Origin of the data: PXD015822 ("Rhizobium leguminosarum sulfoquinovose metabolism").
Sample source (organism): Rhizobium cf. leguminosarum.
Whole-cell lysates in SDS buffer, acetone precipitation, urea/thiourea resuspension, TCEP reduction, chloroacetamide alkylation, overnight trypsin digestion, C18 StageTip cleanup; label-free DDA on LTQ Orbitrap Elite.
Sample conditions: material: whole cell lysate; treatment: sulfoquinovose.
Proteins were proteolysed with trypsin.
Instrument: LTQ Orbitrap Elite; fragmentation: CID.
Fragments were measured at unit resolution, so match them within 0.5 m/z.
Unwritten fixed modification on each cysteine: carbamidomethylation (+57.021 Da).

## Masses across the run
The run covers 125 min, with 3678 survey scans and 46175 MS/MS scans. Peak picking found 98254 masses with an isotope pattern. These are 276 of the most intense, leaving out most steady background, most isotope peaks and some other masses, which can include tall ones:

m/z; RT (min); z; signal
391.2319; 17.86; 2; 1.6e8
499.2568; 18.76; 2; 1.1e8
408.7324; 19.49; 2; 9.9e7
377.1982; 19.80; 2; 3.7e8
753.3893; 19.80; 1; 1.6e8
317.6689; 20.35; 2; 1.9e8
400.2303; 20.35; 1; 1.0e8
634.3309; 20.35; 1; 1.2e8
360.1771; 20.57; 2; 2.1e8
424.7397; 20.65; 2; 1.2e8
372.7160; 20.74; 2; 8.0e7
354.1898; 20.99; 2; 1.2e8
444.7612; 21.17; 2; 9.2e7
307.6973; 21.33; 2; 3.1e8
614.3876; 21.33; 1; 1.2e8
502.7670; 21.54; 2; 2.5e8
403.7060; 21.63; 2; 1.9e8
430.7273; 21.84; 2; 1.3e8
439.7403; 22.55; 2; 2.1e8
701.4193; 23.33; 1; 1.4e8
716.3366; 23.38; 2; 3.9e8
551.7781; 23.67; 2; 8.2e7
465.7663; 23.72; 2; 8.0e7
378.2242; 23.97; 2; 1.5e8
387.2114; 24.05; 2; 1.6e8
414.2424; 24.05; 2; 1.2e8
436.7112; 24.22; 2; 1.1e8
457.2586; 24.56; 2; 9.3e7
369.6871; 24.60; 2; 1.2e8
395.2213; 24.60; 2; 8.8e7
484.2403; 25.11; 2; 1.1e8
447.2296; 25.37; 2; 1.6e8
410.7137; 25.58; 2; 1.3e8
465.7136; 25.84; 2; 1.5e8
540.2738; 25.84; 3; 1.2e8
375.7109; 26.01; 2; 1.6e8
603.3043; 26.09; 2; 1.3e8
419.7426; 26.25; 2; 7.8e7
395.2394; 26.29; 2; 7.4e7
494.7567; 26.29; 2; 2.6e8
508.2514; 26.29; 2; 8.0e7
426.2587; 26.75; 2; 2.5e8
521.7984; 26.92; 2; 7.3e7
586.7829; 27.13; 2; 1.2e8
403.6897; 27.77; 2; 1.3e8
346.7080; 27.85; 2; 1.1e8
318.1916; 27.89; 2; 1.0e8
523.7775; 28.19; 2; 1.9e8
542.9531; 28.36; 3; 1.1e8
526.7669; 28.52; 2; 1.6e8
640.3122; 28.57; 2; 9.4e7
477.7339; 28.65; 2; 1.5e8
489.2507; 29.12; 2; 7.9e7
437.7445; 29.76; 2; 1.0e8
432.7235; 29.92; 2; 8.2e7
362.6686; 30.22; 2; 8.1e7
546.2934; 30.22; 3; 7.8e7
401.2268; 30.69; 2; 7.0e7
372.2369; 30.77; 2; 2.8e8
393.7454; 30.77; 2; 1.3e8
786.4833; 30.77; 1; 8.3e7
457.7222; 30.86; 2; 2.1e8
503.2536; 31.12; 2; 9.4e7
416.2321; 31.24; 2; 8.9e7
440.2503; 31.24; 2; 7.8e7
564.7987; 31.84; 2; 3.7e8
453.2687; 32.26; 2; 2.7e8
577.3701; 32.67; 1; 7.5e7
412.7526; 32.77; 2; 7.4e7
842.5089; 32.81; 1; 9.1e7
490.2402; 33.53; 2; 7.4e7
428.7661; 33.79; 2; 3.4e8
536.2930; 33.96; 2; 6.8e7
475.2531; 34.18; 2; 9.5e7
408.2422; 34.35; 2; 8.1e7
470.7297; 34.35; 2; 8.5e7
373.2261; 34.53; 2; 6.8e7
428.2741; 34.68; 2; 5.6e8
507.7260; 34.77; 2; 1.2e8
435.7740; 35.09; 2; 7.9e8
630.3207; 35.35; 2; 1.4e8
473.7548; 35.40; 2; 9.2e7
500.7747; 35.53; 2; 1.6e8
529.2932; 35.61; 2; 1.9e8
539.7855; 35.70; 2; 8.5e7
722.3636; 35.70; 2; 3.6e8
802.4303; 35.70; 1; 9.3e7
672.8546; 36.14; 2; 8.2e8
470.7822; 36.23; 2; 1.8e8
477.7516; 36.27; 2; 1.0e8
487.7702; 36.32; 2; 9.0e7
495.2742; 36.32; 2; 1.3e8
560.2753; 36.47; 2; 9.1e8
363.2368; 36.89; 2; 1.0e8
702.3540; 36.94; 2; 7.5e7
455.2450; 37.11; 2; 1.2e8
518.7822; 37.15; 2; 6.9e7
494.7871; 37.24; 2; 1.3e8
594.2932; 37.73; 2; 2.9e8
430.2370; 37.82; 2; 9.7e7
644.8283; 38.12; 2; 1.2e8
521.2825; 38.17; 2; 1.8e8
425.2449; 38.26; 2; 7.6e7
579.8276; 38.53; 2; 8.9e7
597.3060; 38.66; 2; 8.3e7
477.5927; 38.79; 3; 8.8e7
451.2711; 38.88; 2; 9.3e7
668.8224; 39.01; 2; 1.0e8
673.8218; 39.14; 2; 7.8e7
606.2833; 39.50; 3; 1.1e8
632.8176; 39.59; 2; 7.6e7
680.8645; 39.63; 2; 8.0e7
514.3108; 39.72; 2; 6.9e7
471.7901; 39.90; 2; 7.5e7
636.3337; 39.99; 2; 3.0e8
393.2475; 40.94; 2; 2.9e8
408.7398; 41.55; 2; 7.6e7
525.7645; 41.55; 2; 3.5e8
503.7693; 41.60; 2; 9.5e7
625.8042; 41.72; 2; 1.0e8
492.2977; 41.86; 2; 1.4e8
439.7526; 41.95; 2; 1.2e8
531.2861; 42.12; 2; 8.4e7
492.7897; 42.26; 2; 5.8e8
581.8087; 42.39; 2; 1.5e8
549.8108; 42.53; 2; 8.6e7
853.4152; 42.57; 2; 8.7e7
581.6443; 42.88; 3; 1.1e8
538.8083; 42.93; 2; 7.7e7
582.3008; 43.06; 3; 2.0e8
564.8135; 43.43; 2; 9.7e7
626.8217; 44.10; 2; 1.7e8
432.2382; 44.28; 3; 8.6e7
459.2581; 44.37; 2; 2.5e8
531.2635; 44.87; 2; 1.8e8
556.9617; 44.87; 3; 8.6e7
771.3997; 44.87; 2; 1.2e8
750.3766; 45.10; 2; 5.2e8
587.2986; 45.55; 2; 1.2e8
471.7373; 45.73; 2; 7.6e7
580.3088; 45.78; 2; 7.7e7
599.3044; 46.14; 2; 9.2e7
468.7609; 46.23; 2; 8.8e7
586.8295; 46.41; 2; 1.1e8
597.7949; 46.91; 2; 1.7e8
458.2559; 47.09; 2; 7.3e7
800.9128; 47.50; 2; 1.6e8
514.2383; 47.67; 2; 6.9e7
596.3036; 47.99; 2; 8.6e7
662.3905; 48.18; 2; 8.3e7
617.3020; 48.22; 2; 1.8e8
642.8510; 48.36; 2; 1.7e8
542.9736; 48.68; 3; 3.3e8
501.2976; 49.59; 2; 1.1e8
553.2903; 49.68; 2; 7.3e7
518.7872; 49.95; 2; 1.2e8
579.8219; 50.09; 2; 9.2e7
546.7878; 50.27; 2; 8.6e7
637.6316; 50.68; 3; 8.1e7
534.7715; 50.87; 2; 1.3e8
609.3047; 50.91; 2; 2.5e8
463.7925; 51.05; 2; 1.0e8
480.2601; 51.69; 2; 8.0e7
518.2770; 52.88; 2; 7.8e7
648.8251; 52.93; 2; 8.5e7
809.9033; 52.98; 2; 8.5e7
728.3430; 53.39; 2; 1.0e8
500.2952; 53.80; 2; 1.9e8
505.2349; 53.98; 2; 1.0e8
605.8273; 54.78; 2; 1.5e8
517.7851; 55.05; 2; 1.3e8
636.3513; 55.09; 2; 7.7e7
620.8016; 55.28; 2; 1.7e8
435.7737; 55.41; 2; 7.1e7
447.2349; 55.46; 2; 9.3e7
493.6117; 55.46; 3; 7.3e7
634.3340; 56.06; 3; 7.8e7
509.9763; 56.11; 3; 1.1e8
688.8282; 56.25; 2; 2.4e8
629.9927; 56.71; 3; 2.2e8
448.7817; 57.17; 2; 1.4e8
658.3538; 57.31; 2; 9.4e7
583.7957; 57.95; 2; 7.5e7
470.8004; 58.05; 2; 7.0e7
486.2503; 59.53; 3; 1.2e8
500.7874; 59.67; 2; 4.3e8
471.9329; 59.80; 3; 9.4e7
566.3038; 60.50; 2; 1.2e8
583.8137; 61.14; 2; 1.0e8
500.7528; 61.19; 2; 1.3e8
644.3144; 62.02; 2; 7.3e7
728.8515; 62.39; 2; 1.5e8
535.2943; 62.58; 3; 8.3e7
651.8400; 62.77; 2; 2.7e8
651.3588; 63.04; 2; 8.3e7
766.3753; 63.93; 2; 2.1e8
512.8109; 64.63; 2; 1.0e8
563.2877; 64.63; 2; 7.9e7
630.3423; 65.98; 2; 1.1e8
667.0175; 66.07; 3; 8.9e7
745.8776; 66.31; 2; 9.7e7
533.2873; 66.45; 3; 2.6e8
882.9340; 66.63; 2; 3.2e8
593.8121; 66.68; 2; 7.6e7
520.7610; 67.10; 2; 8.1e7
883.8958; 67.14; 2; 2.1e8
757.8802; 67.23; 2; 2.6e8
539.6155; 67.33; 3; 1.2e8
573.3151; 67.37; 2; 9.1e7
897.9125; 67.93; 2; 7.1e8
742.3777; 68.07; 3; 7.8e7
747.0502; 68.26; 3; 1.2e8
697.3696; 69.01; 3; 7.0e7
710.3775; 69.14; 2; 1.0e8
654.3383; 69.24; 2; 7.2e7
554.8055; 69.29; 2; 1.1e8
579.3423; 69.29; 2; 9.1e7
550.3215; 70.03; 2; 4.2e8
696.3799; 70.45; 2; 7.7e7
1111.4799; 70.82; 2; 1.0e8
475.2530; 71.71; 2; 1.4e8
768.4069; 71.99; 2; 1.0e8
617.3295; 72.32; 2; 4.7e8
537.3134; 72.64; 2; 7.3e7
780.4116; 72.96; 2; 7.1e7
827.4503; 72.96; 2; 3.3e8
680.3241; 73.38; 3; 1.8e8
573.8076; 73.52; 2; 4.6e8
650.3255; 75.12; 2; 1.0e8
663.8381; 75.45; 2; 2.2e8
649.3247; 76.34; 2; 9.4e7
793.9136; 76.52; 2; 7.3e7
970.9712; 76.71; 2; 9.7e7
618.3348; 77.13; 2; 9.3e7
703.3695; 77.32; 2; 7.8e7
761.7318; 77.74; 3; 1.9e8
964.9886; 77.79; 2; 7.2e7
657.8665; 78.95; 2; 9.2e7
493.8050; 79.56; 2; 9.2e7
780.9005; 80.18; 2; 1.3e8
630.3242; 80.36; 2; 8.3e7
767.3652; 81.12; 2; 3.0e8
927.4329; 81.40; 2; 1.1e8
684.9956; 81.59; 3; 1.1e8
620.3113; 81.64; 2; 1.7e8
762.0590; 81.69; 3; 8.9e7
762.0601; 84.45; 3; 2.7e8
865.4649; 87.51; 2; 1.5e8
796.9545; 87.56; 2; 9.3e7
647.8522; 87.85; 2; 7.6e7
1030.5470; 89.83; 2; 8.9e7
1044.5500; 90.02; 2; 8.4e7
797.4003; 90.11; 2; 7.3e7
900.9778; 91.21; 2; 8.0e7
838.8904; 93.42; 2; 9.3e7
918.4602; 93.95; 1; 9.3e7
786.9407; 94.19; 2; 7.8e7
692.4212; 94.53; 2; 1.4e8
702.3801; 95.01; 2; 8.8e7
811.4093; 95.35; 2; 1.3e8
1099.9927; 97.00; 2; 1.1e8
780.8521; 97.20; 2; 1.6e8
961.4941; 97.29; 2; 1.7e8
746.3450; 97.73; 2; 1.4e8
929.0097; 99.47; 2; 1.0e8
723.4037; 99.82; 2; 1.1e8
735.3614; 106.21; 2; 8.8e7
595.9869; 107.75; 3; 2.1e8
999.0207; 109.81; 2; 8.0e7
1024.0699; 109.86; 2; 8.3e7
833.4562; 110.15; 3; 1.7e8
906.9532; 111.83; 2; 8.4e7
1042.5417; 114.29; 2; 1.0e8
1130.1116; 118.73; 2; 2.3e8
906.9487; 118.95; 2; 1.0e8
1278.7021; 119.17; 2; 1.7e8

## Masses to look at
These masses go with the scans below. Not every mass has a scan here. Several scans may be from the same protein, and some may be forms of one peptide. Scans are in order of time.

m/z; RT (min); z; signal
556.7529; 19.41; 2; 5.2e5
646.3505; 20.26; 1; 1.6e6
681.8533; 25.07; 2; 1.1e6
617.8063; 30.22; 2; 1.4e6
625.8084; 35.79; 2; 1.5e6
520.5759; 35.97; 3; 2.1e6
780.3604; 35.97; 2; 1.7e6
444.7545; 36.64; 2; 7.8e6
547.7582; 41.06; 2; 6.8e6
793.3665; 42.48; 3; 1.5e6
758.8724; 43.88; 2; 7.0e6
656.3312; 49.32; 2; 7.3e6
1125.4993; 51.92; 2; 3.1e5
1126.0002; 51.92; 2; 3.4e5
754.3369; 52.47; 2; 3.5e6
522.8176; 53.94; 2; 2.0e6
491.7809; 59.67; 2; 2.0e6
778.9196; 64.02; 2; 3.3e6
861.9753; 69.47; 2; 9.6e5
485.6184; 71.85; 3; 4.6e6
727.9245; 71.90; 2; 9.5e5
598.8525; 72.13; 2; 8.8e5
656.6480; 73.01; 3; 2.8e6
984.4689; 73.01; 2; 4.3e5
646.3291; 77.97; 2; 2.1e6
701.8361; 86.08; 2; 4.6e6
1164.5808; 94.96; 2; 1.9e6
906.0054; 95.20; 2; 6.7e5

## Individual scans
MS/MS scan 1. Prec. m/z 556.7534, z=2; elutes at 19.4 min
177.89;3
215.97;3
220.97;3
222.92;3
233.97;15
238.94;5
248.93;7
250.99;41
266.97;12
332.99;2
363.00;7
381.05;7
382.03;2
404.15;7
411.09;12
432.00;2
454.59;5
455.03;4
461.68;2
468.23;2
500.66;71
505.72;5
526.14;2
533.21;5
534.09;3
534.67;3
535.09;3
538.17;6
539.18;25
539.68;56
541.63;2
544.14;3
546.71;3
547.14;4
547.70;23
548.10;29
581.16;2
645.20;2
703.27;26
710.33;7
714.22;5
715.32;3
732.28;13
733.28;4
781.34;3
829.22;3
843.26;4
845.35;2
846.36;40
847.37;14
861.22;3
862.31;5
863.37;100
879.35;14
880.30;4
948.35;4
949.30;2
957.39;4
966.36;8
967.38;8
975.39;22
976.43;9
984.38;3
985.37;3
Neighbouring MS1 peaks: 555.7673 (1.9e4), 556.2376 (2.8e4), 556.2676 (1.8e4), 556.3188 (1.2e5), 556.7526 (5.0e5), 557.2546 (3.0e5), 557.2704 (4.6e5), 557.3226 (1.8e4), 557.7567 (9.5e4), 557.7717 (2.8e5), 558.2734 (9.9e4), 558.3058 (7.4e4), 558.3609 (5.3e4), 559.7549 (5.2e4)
Matches:
- HENSTYFSK: almost certain
Peak labels:
  233.97 y2
  266.97 b2
  381.05 b3
  382.03 b3 iso1
  468.23 b4
  526.14 y4-H2O
  544.14 y4
  547.70 precursor-H2O^2
  645.20 y5
  732.28 y6 or b6
  846.36 y7
  847.37 y7 iso1
  861.22 b7-H2O
  862.31 b7-NH3
  879.35 b7
  880.30 b7 iso1
  948.35 b8-H2O
  957.39 y8-H2O
  966.36 b8
  975.39 y8
  976.43 y8 iso1

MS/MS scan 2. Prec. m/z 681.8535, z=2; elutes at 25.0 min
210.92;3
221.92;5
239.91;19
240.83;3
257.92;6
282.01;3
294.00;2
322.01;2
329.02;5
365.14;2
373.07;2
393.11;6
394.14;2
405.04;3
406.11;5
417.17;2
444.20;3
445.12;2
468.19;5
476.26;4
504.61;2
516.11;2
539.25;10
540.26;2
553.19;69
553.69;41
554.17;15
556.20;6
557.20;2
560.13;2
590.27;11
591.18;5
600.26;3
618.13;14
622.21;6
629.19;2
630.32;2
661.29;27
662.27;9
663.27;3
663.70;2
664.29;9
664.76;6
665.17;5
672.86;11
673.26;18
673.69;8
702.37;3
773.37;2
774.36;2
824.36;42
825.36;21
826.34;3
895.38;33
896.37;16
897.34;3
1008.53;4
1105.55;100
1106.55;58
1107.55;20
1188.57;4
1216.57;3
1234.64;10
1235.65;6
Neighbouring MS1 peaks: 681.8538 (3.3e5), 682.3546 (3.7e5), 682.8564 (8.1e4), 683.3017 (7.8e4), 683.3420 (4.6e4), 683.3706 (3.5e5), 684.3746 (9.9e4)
Matches:
- KEPLAYANATER: about even
- KEPIAYANATER: about even
Peak labels, taking the likeliest candidate:
  405.04 y3
  468.19 b4
  476.26 y4
  539.25 b5
  540.26 b5 iso1
  553.19 y10^2
  590.27 y5
  591.18 y5 iso1
  618.13 y11^2
  661.29 y6
  662.27 y6 iso1
  672.86 precursor-H2O^2
  702.37 b6
  773.37 b7
  824.36 y7
  825.36 y7 iso1
  895.38 y8
  896.37 y8 iso1
  1008.53 y9
  1105.55 y10
  1106.55 y10 iso1
  1188.57 b11
  1216.57 y11-H2O
  1234.64 y11
  1235.65 y11 iso1

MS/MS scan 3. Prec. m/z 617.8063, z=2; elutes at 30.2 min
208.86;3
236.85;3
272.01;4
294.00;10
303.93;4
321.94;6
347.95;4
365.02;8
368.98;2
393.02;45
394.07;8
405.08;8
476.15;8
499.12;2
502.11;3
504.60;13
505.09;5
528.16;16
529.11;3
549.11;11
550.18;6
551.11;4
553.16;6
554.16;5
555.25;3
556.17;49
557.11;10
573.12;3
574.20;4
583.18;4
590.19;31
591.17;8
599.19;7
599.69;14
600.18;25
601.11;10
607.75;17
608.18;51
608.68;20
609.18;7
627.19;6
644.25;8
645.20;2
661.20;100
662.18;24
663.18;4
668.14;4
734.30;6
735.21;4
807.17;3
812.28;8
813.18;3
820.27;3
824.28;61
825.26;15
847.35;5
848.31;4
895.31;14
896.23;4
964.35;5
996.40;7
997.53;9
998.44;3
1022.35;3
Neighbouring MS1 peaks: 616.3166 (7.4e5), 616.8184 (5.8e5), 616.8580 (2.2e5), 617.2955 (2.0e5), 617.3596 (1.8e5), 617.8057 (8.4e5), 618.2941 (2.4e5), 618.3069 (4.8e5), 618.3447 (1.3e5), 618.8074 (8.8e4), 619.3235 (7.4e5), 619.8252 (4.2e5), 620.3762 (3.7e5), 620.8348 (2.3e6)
Matches:
- EPLAYANATER: about even
- EPIAYANATER: about even
Peak labels, taking the likeliest candidate:
  208.86 b2-H2O
  303.93 y2
  393.02 b4-H2O
  394.07 b4-H2O iso1
  405.08 y3
  476.15 y4
  504.60 y9^2
  556.17 b5-H2O
  557.11 b5-H2O iso1
  573.12 y5-NH3
  574.20 b5
  590.19 y5
  591.17 y5 iso1
  608.68 precursor-H2O^2
  627.19 b6-H2O
  644.25 y6-NH3
  661.20 y6
  662.18 y6 iso1
  807.17 y7-NH3
  812.28 b8-H2O
  824.28 y7
  825.26 y7 iso1
  895.31 y8
  896.23 y8 iso1

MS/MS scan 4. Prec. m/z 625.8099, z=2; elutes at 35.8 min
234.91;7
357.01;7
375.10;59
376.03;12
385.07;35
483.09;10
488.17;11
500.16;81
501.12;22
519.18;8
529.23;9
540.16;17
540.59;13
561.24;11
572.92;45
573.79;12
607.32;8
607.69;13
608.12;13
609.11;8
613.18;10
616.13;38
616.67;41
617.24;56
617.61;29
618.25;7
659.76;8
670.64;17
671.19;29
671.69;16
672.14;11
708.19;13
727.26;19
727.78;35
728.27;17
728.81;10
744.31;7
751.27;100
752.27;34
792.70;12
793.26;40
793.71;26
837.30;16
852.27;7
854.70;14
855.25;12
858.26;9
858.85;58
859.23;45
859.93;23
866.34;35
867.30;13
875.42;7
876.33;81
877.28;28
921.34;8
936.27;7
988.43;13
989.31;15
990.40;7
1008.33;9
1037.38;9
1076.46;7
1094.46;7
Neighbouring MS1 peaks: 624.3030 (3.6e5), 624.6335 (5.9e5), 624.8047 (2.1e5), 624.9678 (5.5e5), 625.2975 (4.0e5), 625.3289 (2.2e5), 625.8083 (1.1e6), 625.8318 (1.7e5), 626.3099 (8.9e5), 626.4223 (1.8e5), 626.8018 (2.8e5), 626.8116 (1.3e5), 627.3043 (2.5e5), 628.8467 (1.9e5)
Matches:
- RLDDFGGDISR: highly likely
Peak labels:
  375.10 y3
  376.03 y3 iso1
  385.07 b3
  483.09 b4-NH3
  500.16 b4
  501.12 b4 iso1
  529.23 y5-H2O
  616.67 precursor-H2O^2
  744.31 b7-NH3
  751.27 y7
  752.27 y7 iso1
  858.26 b8-H2O
  859.23 b8-NH3
  866.34 y8
  867.30 y8 iso1
  876.33 b8
  877.28 b8 iso1
  989.31 b9
  990.40 b9 iso1
  1094.46 y10

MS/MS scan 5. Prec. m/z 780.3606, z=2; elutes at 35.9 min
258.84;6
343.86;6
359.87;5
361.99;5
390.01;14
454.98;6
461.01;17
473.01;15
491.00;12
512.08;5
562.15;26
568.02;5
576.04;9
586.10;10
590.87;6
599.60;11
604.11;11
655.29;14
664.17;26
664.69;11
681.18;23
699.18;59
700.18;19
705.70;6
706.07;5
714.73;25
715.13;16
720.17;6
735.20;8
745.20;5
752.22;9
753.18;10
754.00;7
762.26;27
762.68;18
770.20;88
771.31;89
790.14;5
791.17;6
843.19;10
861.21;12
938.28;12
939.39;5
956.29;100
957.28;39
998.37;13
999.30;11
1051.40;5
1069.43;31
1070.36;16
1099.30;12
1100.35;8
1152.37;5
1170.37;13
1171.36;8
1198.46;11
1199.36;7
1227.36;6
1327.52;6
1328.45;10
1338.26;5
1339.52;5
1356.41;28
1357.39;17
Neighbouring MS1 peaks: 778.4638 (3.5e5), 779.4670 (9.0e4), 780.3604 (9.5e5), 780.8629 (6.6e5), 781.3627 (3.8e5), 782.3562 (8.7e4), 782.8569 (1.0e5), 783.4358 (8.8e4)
Matches:
- MTEELWAHTAGEGK: almost certain
Peak labels:
  343.86 b3-H2O
  361.99 b3
  390.01 y4
  461.01 y5
  473.01 b4-H2O
  491.00 b4
  562.15 y6
  576.04 a5
  586.10 b5-H2O
  599.60 y11^2
  604.11 b5
  655.29 y12-H2O^2
  664.17 y12^2
  681.18 y7-H2O
  699.18 y7
  700.18 y7 iso1
  705.70 y13-H2O^2
  714.73 y13^2
  752.22 y8-H2O
  753.18 y8-NH3
  762.26 a6
  770.20 y8
  771.31 precursor-H2O^2
  790.14 b6
  843.19 b7-H2O
  861.21 b7
  938.28 y9-H2O
  939.39 y9-H2O iso1
  956.29 y9
  957.28 y9 iso1
  998.37 b8
  1051.40 y10-H2O
  1069.43 y10
  1070.36 y10 iso1
  1099.30 b9
  1100.35 b9 iso1
  1152.37 b10-H2O
  1170.37 b10
  1171.36 b10 iso1
  1198.46 y11
  1227.36 b11
  1327.52 y12
  1328.45 a12
  1356.41 b12
  1357.39 b12 iso1

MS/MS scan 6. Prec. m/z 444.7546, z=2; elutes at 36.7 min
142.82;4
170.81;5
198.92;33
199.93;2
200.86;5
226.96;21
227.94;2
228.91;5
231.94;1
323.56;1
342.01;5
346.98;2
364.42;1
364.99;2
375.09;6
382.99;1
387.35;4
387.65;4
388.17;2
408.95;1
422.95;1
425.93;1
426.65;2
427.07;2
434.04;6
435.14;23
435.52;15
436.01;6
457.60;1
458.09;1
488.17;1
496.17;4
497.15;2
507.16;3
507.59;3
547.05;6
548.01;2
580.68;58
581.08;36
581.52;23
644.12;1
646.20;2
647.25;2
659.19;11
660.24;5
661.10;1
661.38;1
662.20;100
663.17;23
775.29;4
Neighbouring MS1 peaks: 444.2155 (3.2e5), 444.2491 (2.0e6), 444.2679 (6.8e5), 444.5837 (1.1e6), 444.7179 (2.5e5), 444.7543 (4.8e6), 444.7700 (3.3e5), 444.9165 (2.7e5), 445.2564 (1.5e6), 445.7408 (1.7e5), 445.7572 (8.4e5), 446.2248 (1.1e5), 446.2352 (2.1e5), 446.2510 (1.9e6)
Matches:
- LIDLSAEK: highly likely
Peak labels:
  198.92 a2
  226.96 b2
  342.01 b3
  434.04 y4
  435.52 precursor-H2O^2
  547.05 y5
  548.01 y5 iso1
  662.20 y6
  663.17 y6 iso1
  775.29 y7

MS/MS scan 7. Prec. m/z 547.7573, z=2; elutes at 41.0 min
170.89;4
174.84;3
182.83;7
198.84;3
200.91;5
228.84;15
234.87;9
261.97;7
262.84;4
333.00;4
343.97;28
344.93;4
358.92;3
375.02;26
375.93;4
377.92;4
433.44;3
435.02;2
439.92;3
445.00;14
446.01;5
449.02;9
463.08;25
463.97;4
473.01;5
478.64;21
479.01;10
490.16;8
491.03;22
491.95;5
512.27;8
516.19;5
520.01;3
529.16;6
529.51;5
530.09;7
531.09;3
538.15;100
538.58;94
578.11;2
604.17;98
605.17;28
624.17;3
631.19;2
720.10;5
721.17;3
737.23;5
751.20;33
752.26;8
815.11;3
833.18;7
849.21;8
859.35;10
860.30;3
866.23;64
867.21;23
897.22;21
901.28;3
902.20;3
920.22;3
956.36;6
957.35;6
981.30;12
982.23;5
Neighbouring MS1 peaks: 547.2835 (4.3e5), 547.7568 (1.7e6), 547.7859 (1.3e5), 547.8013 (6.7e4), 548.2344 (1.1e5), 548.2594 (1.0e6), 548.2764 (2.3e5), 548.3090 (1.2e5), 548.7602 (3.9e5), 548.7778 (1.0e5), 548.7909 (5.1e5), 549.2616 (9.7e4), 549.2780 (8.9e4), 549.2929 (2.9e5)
Against scan 4, the neutral mass is about 156.11 Da lighter. Shared peaks include that scan's y3, y7 and y8. Shifted by that mass: scan 4's b3 to 228.84 (b2 here), b4 to 343.97 (b3 here), b8 to 720.10 (b7 here), b9 to 833.18 (b8 here).
Matches:
- LDDFGGDISR: almost certain
Peak labels:
  174.84 y1
  200.91 a2
  228.84 b2
  261.97 y2
  343.97 b3
  375.02 y3
  375.93 y3 iso1
  463.08 a4
  490.16 y4
  491.03 b4
  491.95 b4 iso1
  529.16 y5-H2O
  538.58 precursor-H2O^2
  604.17 y6
  720.10 b7
  721.17 b7 iso1
  751.20 y7
  752.26 y7 iso1
  815.11 b8-H2O
  833.18 b8
  849.21 y8-NH3
  866.23 y8
  867.21 y8 iso1
  920.22 b9
  981.30 y9
  982.23 y9 iso1

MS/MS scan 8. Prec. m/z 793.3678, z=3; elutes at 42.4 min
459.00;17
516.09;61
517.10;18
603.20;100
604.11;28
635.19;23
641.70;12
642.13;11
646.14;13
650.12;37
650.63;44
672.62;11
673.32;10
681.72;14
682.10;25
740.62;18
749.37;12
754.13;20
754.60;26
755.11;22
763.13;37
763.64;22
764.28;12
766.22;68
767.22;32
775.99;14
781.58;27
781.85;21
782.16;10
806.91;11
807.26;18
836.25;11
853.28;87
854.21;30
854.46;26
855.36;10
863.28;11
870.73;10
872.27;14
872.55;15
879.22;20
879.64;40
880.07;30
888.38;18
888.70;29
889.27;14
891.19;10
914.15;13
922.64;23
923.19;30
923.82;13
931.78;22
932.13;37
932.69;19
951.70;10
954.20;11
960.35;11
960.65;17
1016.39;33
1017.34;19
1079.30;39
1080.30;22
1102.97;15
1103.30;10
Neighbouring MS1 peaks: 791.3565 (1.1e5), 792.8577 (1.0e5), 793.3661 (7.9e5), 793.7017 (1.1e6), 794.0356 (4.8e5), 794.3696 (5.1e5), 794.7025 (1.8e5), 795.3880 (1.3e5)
Matches:
- KLETYSQNDPDAYSYSGGLNR: almost certain
Peak labels:
  459.00 y4
  516.09 y5
  517.10 y5 iso1
  603.20 y6
  604.11 y6 iso1
  635.19 b5
  646.14 b11^2
  650.63 y12^2
  681.72 b12^2
  763.13 b13^2
  766.22 y7
  767.22 y7 iso1
  806.91 b14^2
  836.25 y8-NH3
  853.28 y8
  854.21 y8 iso1
  872.27 y16^2
  888.38 b15^2
  932.13 b16^2
  960.35 b17^2
  1016.39 y9
  1017.34 y9 iso1
  1079.30 b9
  1080.30 b9 iso1

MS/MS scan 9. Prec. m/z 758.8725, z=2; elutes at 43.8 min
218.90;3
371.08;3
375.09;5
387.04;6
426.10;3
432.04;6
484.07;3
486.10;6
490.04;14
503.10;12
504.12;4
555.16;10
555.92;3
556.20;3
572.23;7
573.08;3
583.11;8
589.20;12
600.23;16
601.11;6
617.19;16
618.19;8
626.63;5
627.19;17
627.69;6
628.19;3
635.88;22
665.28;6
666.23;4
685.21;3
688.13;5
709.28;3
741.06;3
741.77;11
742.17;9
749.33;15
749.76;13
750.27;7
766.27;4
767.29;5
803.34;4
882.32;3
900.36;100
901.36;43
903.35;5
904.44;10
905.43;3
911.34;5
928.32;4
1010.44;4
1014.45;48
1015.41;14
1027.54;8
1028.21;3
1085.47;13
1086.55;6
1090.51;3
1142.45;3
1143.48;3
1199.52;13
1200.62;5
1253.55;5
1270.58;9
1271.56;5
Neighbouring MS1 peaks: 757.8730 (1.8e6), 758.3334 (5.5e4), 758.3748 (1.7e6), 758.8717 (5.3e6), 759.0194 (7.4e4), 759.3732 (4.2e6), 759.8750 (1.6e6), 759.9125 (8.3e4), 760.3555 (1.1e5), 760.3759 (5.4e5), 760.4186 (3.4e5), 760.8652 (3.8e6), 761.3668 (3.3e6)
Matches:
- FVANANPDVVDAER: almost certain
Peak labels:
  375.09 y3
  432.04 b4
  486.10 b5-NH3
  490.04 y4
  503.10 b5
  504.12 b5 iso1
  572.23 y5-NH3
  573.08 y5-NH3 iso1
  589.20 y5
  600.23 b6-NH3
  601.11 b6-NH3 iso1
  617.19 b6
  618.19 b6 iso1
  635.88 y12^2
  749.76 precursor-H2O^2
  803.34 y7
  882.32 y8-H2O
  900.36 y8
  901.36 y8 iso1
  911.34 b9-NH3
  928.32 b9
  1010.44 b10-NH3
  1014.45 y9
  1015.41 y9 iso1
  1027.54 b10
  1085.47 y10
  1086.55 y10 iso1
  1142.45 b11
  1143.48 b11 iso1
  1199.52 y11
  1200.62 y11 iso1
  1253.55 y12-NH3
  1270.58 y12
  1271.56 y12 iso1

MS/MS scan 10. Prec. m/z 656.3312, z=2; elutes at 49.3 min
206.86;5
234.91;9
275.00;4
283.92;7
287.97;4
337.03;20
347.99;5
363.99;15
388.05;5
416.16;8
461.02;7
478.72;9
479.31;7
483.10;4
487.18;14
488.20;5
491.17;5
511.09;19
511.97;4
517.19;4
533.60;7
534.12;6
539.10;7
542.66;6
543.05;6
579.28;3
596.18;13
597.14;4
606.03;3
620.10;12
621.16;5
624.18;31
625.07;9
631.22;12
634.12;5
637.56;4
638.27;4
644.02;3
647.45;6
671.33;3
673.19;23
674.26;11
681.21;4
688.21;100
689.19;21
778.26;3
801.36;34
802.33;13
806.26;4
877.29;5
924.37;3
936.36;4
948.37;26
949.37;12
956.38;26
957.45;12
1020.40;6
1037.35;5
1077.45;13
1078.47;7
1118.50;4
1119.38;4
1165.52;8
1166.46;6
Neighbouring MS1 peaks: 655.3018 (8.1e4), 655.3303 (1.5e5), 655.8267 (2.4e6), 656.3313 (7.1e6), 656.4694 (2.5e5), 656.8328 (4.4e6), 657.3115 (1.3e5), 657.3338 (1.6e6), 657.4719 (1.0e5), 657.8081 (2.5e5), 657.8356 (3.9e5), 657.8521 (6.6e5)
Matches:
- YAEFIGNEIQK: almost certain
Peak labels:
  234.91 b2
  275.00 y2
  363.99 b3
  388.05 y3
  483.10 a4
  511.09 b4
  511.97 b4 iso1
  517.19 y4
  596.18 a5
  624.18 b5
  625.07 b5 iso1
  631.22 y5
  681.21 b6
  688.21 y6
  689.19 y6 iso1
  778.26 b7-NH3
  801.36 y7
  802.33 y7 iso1
  924.37 b8
  948.37 y8
  949.37 y8 iso1
  1020.40 b9-NH3
  1037.35 b9
  1077.45 y9
  1078.47 y9 iso1
  1165.52 b10
  1166.46 b10 iso1

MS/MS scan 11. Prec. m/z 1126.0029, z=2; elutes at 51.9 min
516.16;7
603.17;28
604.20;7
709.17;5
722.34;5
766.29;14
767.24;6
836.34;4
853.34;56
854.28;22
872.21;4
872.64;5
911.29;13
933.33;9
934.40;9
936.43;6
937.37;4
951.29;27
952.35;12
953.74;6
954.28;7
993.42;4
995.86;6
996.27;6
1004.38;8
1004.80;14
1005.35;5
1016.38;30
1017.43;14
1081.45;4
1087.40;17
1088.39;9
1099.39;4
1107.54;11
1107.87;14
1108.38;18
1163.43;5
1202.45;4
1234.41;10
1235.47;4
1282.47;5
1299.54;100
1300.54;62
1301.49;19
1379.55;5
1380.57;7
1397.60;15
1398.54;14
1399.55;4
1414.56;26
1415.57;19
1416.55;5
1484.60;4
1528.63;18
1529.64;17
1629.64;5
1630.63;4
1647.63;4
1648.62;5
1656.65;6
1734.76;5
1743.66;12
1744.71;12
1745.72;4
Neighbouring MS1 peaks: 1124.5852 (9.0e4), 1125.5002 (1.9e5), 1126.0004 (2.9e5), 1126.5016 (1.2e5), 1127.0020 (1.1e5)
Matches:
- LETYSQNDPDAYSYSGGLNR with an M+1 precursor: almost certain
Peak labels:
  516.16 y5
  603.17 y6
  604.20 y6 iso1
  722.34 b6
  766.29 y7
  767.24 y7 iso1
  853.34 y8
  854.28 y8 iso1
  872.21 y16^2
  933.33 b8-H2O
  951.29 b8
  952.35 b8 iso1
  953.74 y17^2
  1004.80 y18^2
  1016.38 y9
  1017.43 y9 iso1
  1087.40 y10
  1088.39 y10 iso1
  1163.43 b10
  1202.45 y11
  1234.41 b11
  1235.47 b11 iso1
  1282.47 y12-NH3
  1299.54 y12
  1300.54 y12 iso1
  1379.55 b12-H2O
  1380.57 b12-NH3
  1397.60 b12
  1398.54 b12 iso1
  1414.56 y13
  1415.57 y13 iso1
  1484.60 b13
  1528.63 y14
  1529.64 y14 iso1
  1629.64 b14-H2O
  1647.63 b14
  1648.62 b14 iso1
  1656.65 y15
  1734.76 b15
  1743.66 y16
  1744.71 y16 iso1

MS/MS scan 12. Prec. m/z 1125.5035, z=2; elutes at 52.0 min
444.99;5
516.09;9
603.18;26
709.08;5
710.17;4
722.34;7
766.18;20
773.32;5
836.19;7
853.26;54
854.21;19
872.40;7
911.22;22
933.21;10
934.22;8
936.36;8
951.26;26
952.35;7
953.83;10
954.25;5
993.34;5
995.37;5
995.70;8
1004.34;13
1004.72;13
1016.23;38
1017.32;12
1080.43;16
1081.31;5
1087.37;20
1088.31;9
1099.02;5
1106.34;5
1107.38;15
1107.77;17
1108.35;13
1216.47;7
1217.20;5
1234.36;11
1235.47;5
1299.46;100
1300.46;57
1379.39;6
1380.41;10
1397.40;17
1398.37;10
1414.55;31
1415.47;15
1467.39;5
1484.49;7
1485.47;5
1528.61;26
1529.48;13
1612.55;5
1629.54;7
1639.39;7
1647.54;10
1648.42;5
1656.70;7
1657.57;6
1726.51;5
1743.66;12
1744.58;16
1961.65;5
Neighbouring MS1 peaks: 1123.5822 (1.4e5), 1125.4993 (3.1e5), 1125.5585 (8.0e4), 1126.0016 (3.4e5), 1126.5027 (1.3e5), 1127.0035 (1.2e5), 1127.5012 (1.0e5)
Compared with scan 8, the neutral mass is about 128.09 Da lighter. Shared peaks include scan 8's y5, y6, y7, y8, y9 and y16^2. Shifted by that mass: that scan's b9 to 951.26 (b8 here).
Matches:
- LETYSQNDPDAYSYSGGLNR: almost certain
Peak labels:
  516.09 y5
  603.18 y6
  722.34 b6
  766.18 y7
  853.26 y8
  854.21 y8 iso1
  872.40 y16^2
  933.21 b8-H2O
  951.26 b8
  952.35 b8 iso1
  953.83 y17^2
  995.37 y18-H2O^2
  1004.72 y18^2
  1016.23 y9
  1017.32 y9 iso1
  1087.37 y10
  1088.31 y10 iso1
  1216.47 b11-H2O
  1234.36 b11
  1235.47 b11 iso1
  1299.46 y12
  1300.46 y12 iso1
  1379.39 b12-H2O
  1380.41 b12-NH3
  1397.40 b12
  1398.37 b12 iso1
  1414.55 y13
  1415.47 y13 iso1
  1467.39 b13-NH3
  1484.49 b13
  1485.47 b13 iso1
  1528.61 y14
  1529.48 y14 iso1
  1629.54 b14-H2O
  1647.54 b14
  1648.42 b14 iso1
  1656.70 y15
  1657.57 y15 iso1
  1726.51 y16-NH3
  1743.66 y16
  1744.58 y16 iso1
  1961.65 b18

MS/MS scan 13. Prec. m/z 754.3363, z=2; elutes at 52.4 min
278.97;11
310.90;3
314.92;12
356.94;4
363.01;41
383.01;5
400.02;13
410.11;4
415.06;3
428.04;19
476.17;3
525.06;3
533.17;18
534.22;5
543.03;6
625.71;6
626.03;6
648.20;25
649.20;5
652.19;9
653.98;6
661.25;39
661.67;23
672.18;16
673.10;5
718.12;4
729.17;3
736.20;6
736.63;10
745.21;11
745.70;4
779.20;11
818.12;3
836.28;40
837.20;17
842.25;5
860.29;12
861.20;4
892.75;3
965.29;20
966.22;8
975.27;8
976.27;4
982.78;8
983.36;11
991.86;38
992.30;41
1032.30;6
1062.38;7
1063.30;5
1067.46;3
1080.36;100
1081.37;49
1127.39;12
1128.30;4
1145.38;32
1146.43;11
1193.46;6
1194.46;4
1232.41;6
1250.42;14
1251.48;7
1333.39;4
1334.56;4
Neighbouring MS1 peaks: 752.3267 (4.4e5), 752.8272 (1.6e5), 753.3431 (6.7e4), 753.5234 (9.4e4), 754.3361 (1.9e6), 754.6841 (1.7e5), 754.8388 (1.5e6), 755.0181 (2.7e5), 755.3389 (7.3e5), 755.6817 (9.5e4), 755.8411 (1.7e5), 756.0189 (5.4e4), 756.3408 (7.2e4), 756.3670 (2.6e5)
Matches:
- DAAGIDEGMDGISTR: almost certain
Peak labels:
  314.92 b4
  363.01 y3
  400.02 a5
  410.11 b5-H2O
  428.04 b5
  476.17 y4
  525.06 b6-H2O
  533.17 y5
  534.22 y5 iso1
  543.03 b6
  625.71 y12^2
  648.20 y6
  649.20 y6 iso1
  652.19 y13-H2O^2
  661.25 y13^2
  672.18 b7
  673.10 b7 iso1
  729.17 b8
  745.21 precursor-H2O^2
  779.20 y7
  836.28 y8
  837.20 y8 iso1
  842.25 b9-H2O
  860.29 b9
  861.20 b9 iso1
  965.29 y9
  966.22 y9 iso1
  975.27 b10
  976.27 b10 iso1
  1032.30 b11
  1062.38 y10-H2O
  1080.36 y10
  1081.37 y10 iso1
  1127.39 b12-H2O
  1128.30 b12-H2O iso1
  1145.38 b12
  1146.43 b12 iso1
  1193.46 y11
  1194.46 y11 iso1
  1250.42 y12
  1251.48 y12 iso1
  1333.39 b14

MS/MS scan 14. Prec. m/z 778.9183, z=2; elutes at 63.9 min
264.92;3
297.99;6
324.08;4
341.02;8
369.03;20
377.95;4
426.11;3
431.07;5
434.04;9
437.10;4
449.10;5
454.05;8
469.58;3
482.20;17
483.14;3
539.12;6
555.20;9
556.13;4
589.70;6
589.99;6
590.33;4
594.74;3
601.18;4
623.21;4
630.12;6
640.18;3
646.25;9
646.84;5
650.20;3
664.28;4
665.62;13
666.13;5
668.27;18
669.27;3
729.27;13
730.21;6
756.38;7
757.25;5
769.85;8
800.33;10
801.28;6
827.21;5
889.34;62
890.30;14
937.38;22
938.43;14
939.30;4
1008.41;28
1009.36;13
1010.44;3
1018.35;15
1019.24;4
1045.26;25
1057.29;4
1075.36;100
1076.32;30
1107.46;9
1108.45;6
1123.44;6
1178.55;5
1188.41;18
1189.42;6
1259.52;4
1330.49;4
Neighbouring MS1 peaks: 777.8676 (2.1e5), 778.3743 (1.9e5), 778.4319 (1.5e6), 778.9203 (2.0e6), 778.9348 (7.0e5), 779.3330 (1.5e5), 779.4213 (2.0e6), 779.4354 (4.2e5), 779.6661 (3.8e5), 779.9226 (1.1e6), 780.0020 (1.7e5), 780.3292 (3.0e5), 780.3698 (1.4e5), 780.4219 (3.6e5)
Matches:
- LLAAIGEPQMVDTAK: almost certain
Peak labels:
  297.99 b3
  341.02 a4
  369.03 b4
  434.04 y4
  482.20 b5
  483.14 b5 iso1
  539.12 b6
  594.74 y11^2
  646.25 y6-H2O
  650.20 b7-H2O
  664.28 y6
  665.62 y13^2
  668.27 b7
  669.27 b7 iso1
  769.85 precursor-H2O^2
  889.34 y8
  890.30 y8 iso1
  1018.35 y9
  1019.24 y9 iso1
  1057.29 y10-H2O
  1075.36 y10
  1076.32 y10 iso1
  1123.44 b11
  1188.41 y11
  1189.42 y11 iso1
  1259.52 y12
  1330.49 y13

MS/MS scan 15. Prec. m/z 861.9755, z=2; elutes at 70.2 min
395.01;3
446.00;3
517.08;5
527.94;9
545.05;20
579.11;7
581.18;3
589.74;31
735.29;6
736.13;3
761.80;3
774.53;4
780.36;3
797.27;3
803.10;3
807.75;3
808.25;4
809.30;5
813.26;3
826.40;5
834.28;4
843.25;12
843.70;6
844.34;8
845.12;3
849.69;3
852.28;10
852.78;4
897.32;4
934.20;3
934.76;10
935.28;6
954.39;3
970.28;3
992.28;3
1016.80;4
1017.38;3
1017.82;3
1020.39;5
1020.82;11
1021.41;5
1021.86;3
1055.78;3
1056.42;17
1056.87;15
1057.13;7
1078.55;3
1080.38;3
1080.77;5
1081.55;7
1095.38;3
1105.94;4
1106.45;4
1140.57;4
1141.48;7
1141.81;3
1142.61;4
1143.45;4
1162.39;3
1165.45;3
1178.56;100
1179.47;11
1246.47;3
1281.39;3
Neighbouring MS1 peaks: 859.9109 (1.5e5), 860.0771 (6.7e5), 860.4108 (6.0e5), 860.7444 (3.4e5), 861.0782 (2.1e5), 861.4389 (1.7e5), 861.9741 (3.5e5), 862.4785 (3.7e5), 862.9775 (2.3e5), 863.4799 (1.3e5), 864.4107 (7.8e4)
Matches:
- AEMNVPPSATAPLVVVK: highly likely
Peak labels:
  446.00 b4
  517.08 a5
  545.05 b5
  589.74 y12^2
  761.80 y15^2
  808.25 b8-H2O
  897.32 b9
  1081.55 y11
  1178.56 y12
  1179.47 y12 iso1

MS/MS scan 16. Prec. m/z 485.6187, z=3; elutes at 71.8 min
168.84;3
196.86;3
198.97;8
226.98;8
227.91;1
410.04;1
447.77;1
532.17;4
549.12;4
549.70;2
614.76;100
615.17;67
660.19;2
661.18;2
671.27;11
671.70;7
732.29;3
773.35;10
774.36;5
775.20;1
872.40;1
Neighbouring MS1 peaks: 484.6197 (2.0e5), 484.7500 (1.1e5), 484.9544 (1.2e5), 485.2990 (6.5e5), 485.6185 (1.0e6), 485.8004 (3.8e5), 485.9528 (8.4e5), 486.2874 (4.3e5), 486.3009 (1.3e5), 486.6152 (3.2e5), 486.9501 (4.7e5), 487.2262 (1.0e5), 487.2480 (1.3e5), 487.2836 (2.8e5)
Matches:
- LLMEVHPIYVLK: highly likely
Peak labels:
  198.97 a2
  226.98 b2
  614.76 y10^2
  671.27 y11^2
  732.29 y6

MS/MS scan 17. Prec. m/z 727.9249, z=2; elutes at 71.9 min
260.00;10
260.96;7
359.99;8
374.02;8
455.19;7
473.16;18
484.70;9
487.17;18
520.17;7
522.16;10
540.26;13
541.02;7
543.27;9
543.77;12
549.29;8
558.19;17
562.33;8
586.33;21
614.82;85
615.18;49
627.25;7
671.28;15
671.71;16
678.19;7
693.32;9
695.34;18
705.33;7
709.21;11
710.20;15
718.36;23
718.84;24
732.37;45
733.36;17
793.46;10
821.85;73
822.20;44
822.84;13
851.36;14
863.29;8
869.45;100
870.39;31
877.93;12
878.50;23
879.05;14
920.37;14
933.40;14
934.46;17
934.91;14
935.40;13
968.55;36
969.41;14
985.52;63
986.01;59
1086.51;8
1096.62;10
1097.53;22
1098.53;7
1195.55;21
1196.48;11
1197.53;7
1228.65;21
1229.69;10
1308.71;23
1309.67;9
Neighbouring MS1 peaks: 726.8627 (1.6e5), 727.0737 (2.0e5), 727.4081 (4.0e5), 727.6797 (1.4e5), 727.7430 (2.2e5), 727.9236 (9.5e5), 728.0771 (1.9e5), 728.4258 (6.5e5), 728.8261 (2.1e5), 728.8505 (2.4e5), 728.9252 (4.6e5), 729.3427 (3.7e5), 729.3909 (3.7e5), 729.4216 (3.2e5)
Same neutral mass as scan 16, in a different charge state and at about the same time. Recurring here: that scan's y6, y10^2 and y11^2.
Matches:
- LLMEVHPIYVLK: almost certain
Peak labels:
  260.00 y2
  484.70 y8^2
  487.17 b4
  522.16 y4
  549.29 y9^2
  558.19 a5
  586.33 b5
  614.82 y10^2
  671.28 y11^2
  695.34 a6
  705.33 b6-H2O
  718.84 precursor-H2O^2
  732.37 y6
  733.36 y6 iso1
  869.45 y7
  870.39 y7 iso1
  933.40 b8
  968.55 y8
  969.41 y8 iso1
  1096.62 b9
  1097.53 y9
  1098.53 y9 iso1
  1195.55 b10
  1196.48 b10 iso1
  1228.65 y10
  1229.69 y10 iso1
  1308.71 b11
  1309.67 b11 iso1

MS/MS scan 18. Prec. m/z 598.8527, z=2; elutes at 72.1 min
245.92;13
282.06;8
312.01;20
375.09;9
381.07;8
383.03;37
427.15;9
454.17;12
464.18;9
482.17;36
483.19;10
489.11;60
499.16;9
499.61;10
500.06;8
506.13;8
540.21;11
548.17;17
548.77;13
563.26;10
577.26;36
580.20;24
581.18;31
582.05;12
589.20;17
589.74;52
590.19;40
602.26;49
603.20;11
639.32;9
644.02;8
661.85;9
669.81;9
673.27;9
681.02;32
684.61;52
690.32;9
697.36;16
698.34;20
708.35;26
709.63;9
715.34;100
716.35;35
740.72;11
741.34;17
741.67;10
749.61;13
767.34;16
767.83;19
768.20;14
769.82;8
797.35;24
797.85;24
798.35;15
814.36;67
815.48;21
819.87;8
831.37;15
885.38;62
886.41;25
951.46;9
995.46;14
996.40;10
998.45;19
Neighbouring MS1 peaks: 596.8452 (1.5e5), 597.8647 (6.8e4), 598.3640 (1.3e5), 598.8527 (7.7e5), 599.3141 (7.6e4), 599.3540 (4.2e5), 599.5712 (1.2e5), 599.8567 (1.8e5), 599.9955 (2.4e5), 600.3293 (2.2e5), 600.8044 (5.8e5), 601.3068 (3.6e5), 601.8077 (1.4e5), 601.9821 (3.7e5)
Matches:
- TPIAVLLNEAR: almost certain
Peak labels:
  245.92 y2
  312.01 b3
  375.09 y3
  383.03 b4
  454.17 a5
  464.18 b5-H2O
  482.17 b5
  483.19 b5 iso1
  489.11 y4
  548.17 y10^2
  577.26 b6-H2O
  589.74 precursor-H2O^2
  602.26 y5
  603.20 y5 iso1
  690.32 b7-H2O
  708.35 b7
  715.34 y6
  716.35 y6 iso1
  797.35 y7-NH3
  814.36 y7
  815.48 y7 iso1
  885.38 y8
  886.41 y8 iso1
  951.46 b9
  998.45 y9

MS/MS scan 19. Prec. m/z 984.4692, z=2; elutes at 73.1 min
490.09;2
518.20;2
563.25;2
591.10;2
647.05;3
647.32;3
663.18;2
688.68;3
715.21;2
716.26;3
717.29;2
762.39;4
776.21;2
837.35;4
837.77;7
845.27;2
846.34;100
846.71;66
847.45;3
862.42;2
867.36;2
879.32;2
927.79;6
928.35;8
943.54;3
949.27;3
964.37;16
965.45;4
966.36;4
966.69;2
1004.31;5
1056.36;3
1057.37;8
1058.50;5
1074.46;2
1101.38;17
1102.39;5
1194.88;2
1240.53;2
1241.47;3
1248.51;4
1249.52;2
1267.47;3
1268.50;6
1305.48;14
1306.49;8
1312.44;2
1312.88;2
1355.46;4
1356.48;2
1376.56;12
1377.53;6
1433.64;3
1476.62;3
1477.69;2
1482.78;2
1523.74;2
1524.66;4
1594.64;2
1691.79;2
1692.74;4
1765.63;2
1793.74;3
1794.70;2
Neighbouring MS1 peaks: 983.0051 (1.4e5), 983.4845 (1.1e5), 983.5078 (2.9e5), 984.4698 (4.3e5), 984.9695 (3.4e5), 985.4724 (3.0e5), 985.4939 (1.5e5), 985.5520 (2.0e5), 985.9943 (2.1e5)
Matches:
- IYPAFAGFHGMEETIER: almost certain
Peak labels:
  518.20 y4
  647.32 y5
  663.18 b6
  688.68 y12^2
  762.39 y13^2
  776.21 y6
  846.34 y15^2
  867.36 b8
  928.35 y16^2
  964.37 y8
  965.45 y8 iso1
  1004.31 b9
  1101.38 y9
  1102.39 y9 iso1
  1248.51 y10
  1249.52 y10 iso1
  1305.48 y11
  1306.49 y11 iso1
  1376.56 y12
  1377.53 y12 iso1
  1594.64 y14
  1691.79 y15
  1793.74 b16
  1794.70 b16 iso1

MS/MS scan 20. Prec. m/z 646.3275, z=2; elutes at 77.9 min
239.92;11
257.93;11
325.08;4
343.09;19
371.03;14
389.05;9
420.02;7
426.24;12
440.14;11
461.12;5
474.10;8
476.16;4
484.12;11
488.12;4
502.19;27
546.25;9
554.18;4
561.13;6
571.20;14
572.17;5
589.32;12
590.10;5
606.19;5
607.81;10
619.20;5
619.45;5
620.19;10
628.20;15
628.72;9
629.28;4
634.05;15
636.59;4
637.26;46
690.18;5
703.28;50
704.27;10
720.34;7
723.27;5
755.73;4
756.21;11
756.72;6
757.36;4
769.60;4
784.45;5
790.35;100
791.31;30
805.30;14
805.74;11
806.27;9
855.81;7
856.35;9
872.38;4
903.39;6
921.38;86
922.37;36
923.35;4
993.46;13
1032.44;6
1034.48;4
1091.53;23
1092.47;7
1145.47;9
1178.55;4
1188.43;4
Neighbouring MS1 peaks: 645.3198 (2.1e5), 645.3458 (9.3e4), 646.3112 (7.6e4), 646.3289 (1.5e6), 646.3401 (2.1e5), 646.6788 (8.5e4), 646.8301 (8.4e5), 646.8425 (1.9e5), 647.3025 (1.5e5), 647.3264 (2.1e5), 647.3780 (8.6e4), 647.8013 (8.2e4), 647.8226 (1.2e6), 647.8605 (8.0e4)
Matches:
- LSGLMSPWCLK: almost certain
Peak labels:
  343.09 a4
  371.03 b4
  420.02 y3
  461.12 y7^2
  484.12 b5-H2O
  502.19 b5
  546.25 y9^2
  571.20 b6-H2O
  572.17 b6-H2O iso1
  589.32 b6
  606.19 y4
  637.26 precursor-H2O^2
  703.28 y5
  704.27 y5 iso1
  790.35 y6
  791.31 y6 iso1
  872.38 b8
  903.39 y7-H2O
  921.38 y7
  922.37 y7 iso1
  1032.44 b9
  1034.48 y8
  1091.53 y9
  1092.47 y9 iso1
  1145.47 b10
  1178.55 y10

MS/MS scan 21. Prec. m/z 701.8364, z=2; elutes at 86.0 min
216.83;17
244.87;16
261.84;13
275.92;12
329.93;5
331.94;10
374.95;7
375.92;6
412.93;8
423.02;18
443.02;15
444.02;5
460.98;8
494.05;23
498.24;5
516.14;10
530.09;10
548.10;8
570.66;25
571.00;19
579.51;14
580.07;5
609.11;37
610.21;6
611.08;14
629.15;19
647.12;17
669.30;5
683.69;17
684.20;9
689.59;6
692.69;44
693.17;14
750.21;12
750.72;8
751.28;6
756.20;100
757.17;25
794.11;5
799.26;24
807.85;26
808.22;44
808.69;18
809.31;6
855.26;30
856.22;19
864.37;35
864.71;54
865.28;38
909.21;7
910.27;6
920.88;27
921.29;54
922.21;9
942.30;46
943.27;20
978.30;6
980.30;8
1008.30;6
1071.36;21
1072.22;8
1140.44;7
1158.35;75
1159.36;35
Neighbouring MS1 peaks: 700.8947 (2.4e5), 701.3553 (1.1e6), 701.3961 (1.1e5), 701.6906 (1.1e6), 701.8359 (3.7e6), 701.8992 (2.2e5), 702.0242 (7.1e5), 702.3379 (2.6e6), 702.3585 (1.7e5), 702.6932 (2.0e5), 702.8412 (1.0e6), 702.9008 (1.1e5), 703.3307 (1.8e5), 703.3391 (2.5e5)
Matches:
- MLSESVFDAFTR: almost certain
Peak labels:
  216.83 a2
  244.87 b2
  275.92 y2
  331.94 b3
  423.02 y3
  443.02 b4-H2O
  460.98 b4
  494.05 y4
  530.09 b5-H2O
  548.10 b5
  570.66 y10-H2O^2
  609.11 y5
  610.21 y5 iso1
  629.15 b6-H2O
  647.12 b6
  692.69 precursor-H2O^2
  756.20 y6
  757.17 y6 iso1
  794.11 b7
  855.26 y7
  856.22 y7 iso1
  909.21 b8
  942.30 y8
  943.27 y8 iso1
  980.30 b9
  1071.36 y9
  1072.22 y9 iso1
  1140.44 y10-H2O
  1158.35 y10
  1159.36 y10 iso1

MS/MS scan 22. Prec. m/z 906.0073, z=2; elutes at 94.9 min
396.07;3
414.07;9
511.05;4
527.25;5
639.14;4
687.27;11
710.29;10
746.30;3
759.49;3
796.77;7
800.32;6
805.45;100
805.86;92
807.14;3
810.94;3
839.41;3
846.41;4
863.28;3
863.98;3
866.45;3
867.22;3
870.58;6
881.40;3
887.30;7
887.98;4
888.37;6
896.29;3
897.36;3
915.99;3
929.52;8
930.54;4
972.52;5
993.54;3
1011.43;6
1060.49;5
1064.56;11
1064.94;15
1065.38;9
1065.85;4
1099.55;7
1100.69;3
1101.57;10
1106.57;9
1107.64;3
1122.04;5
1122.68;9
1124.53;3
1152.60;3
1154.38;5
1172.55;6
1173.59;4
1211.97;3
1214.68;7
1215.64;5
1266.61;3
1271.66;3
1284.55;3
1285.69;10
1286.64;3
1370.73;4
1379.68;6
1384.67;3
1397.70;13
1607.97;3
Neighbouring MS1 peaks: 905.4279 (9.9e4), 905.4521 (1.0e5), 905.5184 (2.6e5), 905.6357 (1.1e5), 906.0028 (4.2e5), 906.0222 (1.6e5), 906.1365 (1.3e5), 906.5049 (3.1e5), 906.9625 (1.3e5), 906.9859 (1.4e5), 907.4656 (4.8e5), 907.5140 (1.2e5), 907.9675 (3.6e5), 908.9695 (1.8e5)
Matches:
- GAAQIVVAEATICLPLGK: almost certain
Peak labels:
  396.07 y4-H2O
  414.07 y4
  527.25 y5
  639.14 b7
  687.27 y6
  710.29 b8
  800.32 y7
  839.41 b9
  972.52 y9
  993.54 b11-H2O
  1011.43 b11
  1101.57 y10
  1106.57 b12-H2O
  1124.53 b12
  1172.55 y11
  1173.59 y11 iso1
  1266.61 b13-H2O
  1271.66 y12
  1284.55 b13
  1370.73 y13
  1379.68 b14-H2O
  1397.70 b14

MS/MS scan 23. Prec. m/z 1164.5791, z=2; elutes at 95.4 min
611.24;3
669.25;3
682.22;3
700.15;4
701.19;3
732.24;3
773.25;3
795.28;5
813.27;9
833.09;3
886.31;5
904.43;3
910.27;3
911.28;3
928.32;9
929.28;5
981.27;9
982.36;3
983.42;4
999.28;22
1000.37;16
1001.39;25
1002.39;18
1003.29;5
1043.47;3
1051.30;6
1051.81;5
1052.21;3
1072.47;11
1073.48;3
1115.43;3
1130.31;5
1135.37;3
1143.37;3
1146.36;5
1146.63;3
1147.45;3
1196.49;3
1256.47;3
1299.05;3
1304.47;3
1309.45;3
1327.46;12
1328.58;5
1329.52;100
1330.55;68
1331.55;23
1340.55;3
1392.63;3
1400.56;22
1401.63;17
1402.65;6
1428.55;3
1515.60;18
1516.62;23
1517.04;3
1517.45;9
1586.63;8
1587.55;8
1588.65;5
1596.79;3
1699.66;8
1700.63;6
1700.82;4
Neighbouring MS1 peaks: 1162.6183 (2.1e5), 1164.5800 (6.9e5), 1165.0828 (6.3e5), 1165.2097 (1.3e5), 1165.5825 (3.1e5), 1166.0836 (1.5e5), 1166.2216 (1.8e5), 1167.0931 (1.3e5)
Matches:
- LIEGSELADAPCAPATLEMLAR: almost certain
Peak labels:
  611.24 b6-H2O
  732.24 y6
  795.28 b8-H2O
  813.27 b8
  886.31 y8-H2O
  904.43 y8
  910.27 b9-H2O
  928.32 b9
  929.28 b9 iso1
  981.27 b10-H2O
  983.42 y9-H2O
  999.28 b10
  1000.37 b10 iso1
  1001.39 y9
  1002.39 y9 iso1
  1072.47 y10
  1073.48 y10 iso1
  1256.47 b12
  1309.45 b13-H2O
  1327.46 b13
  1328.58 b13 iso1
  1329.52 y12
  1330.55 y12 iso1
  1400.56 y13
  1401.63 y13 iso1
  1515.60 y14
  1586.63 y15
  1587.55 y15 iso1
  1699.66 y16
  1700.63 y16 iso1

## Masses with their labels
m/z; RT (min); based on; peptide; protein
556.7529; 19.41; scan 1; HENSTYFSK; PrkA family serine protein kinase (A0A7Y2R637)
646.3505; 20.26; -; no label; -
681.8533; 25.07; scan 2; KEPLAYANATER (I or L uncertain); PrkA family serine protein kinase (A0A7Y2R637)
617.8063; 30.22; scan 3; EPLAYANATER (I or L uncertain); PrkA family serine protein kinase (A0A7Y2R637)
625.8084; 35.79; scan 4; RLDDFGGDISR; PrkA family serine protein kinase (A0A7Y2R637)
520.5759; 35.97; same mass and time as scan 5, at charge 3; MTEELWAHTAGEGK; valS
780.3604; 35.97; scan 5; MTEELWAHTAGEGK; valS
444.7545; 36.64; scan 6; LIDLSAEK; valS
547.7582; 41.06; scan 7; LDDFGGDISR; PrkA family serine protein kinase (A0A7Y2R637)
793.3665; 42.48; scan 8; KLETYSQNDPDAYSYSGGLNR; PrkA family serine protein kinase (A0A7Y2R637)
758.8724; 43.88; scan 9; FVANANPDVVDAER; valS
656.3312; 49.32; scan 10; YAEFIGNEIQK; PrkA family serine protein kinase (A0A7Y2R637)
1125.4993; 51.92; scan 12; LETYSQNDPDAYSYSGGLNR; PrkA family serine protein kinase (A0A7Y2R637)
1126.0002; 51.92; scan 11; LETYSQNDPDAYSYSGGLNR with an M+1 precursor; PrkA family serine protein kinase (A0A7Y2R637)
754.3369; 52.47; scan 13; DAAGIDEGMDGISTR; PrkA family serine protein kinase (A0A7Y2R637)
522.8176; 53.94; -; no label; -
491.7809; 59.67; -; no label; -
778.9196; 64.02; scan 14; LLAAIGEPQMVDTAK; PrkA family serine protein kinase (A0A7Y2R637)
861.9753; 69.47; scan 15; AEMNVPPSATAPLVVVK; valS
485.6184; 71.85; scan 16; LLMEVHPIYVLK; PrkA family serine protein kinase (A0A7Y2R637)
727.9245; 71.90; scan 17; LLMEVHPIYVLK; PrkA family serine protein kinase (A0A7Y2R637)
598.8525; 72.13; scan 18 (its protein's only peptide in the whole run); TPIAVLLNEAR; histidine kinase (A0A154IBM0) (rests on one peptide)
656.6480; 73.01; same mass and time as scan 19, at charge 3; IYPAFAGFHGMEETIER; PrkA family serine protein kinase (A0A7Y2R637)
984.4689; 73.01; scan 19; IYPAFAGFHGMEETIER; PrkA family serine protein kinase (A0A7Y2R637)
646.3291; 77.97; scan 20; LSGLMSPWCLK; PrkA family serine protein kinase (A0A7Y2R637)
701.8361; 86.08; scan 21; MLSESVFDAFTR; PrkA family serine protein kinase (A0A7Y2R637)
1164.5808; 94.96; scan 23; LIEGSELADAPCAPATLEMLAR; PrkA family serine protein kinase (A0A7Y2R637)
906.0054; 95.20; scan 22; GAAQIVVAEATICLPLGK; valS

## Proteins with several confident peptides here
- Scans 1, 2, 3, 4, 7, 8, 10, 11, 12, 13, 14, 16, 17, 19, 20, 21 and 23: 15 peptides of PrkA family serine protein kinase (HLI17_16765, A0A7Y2R637, Rhizobium laguerreae). These scans cover residues 1-12, 33-59, 74-90, 128-139, 175-196, 236-256, 348-369, 379-387, 411-425 and 482-492 of its 647 residues.
- Scans 5, 6, 9, 15 and 22: 5 peptides of Valine--tRNA ligase (valS, A0A7Y2W525, Rhizobium laguerreae). These scans cover residues 756-769, 809-825, 859-884 and 910-923 of its 947 residues.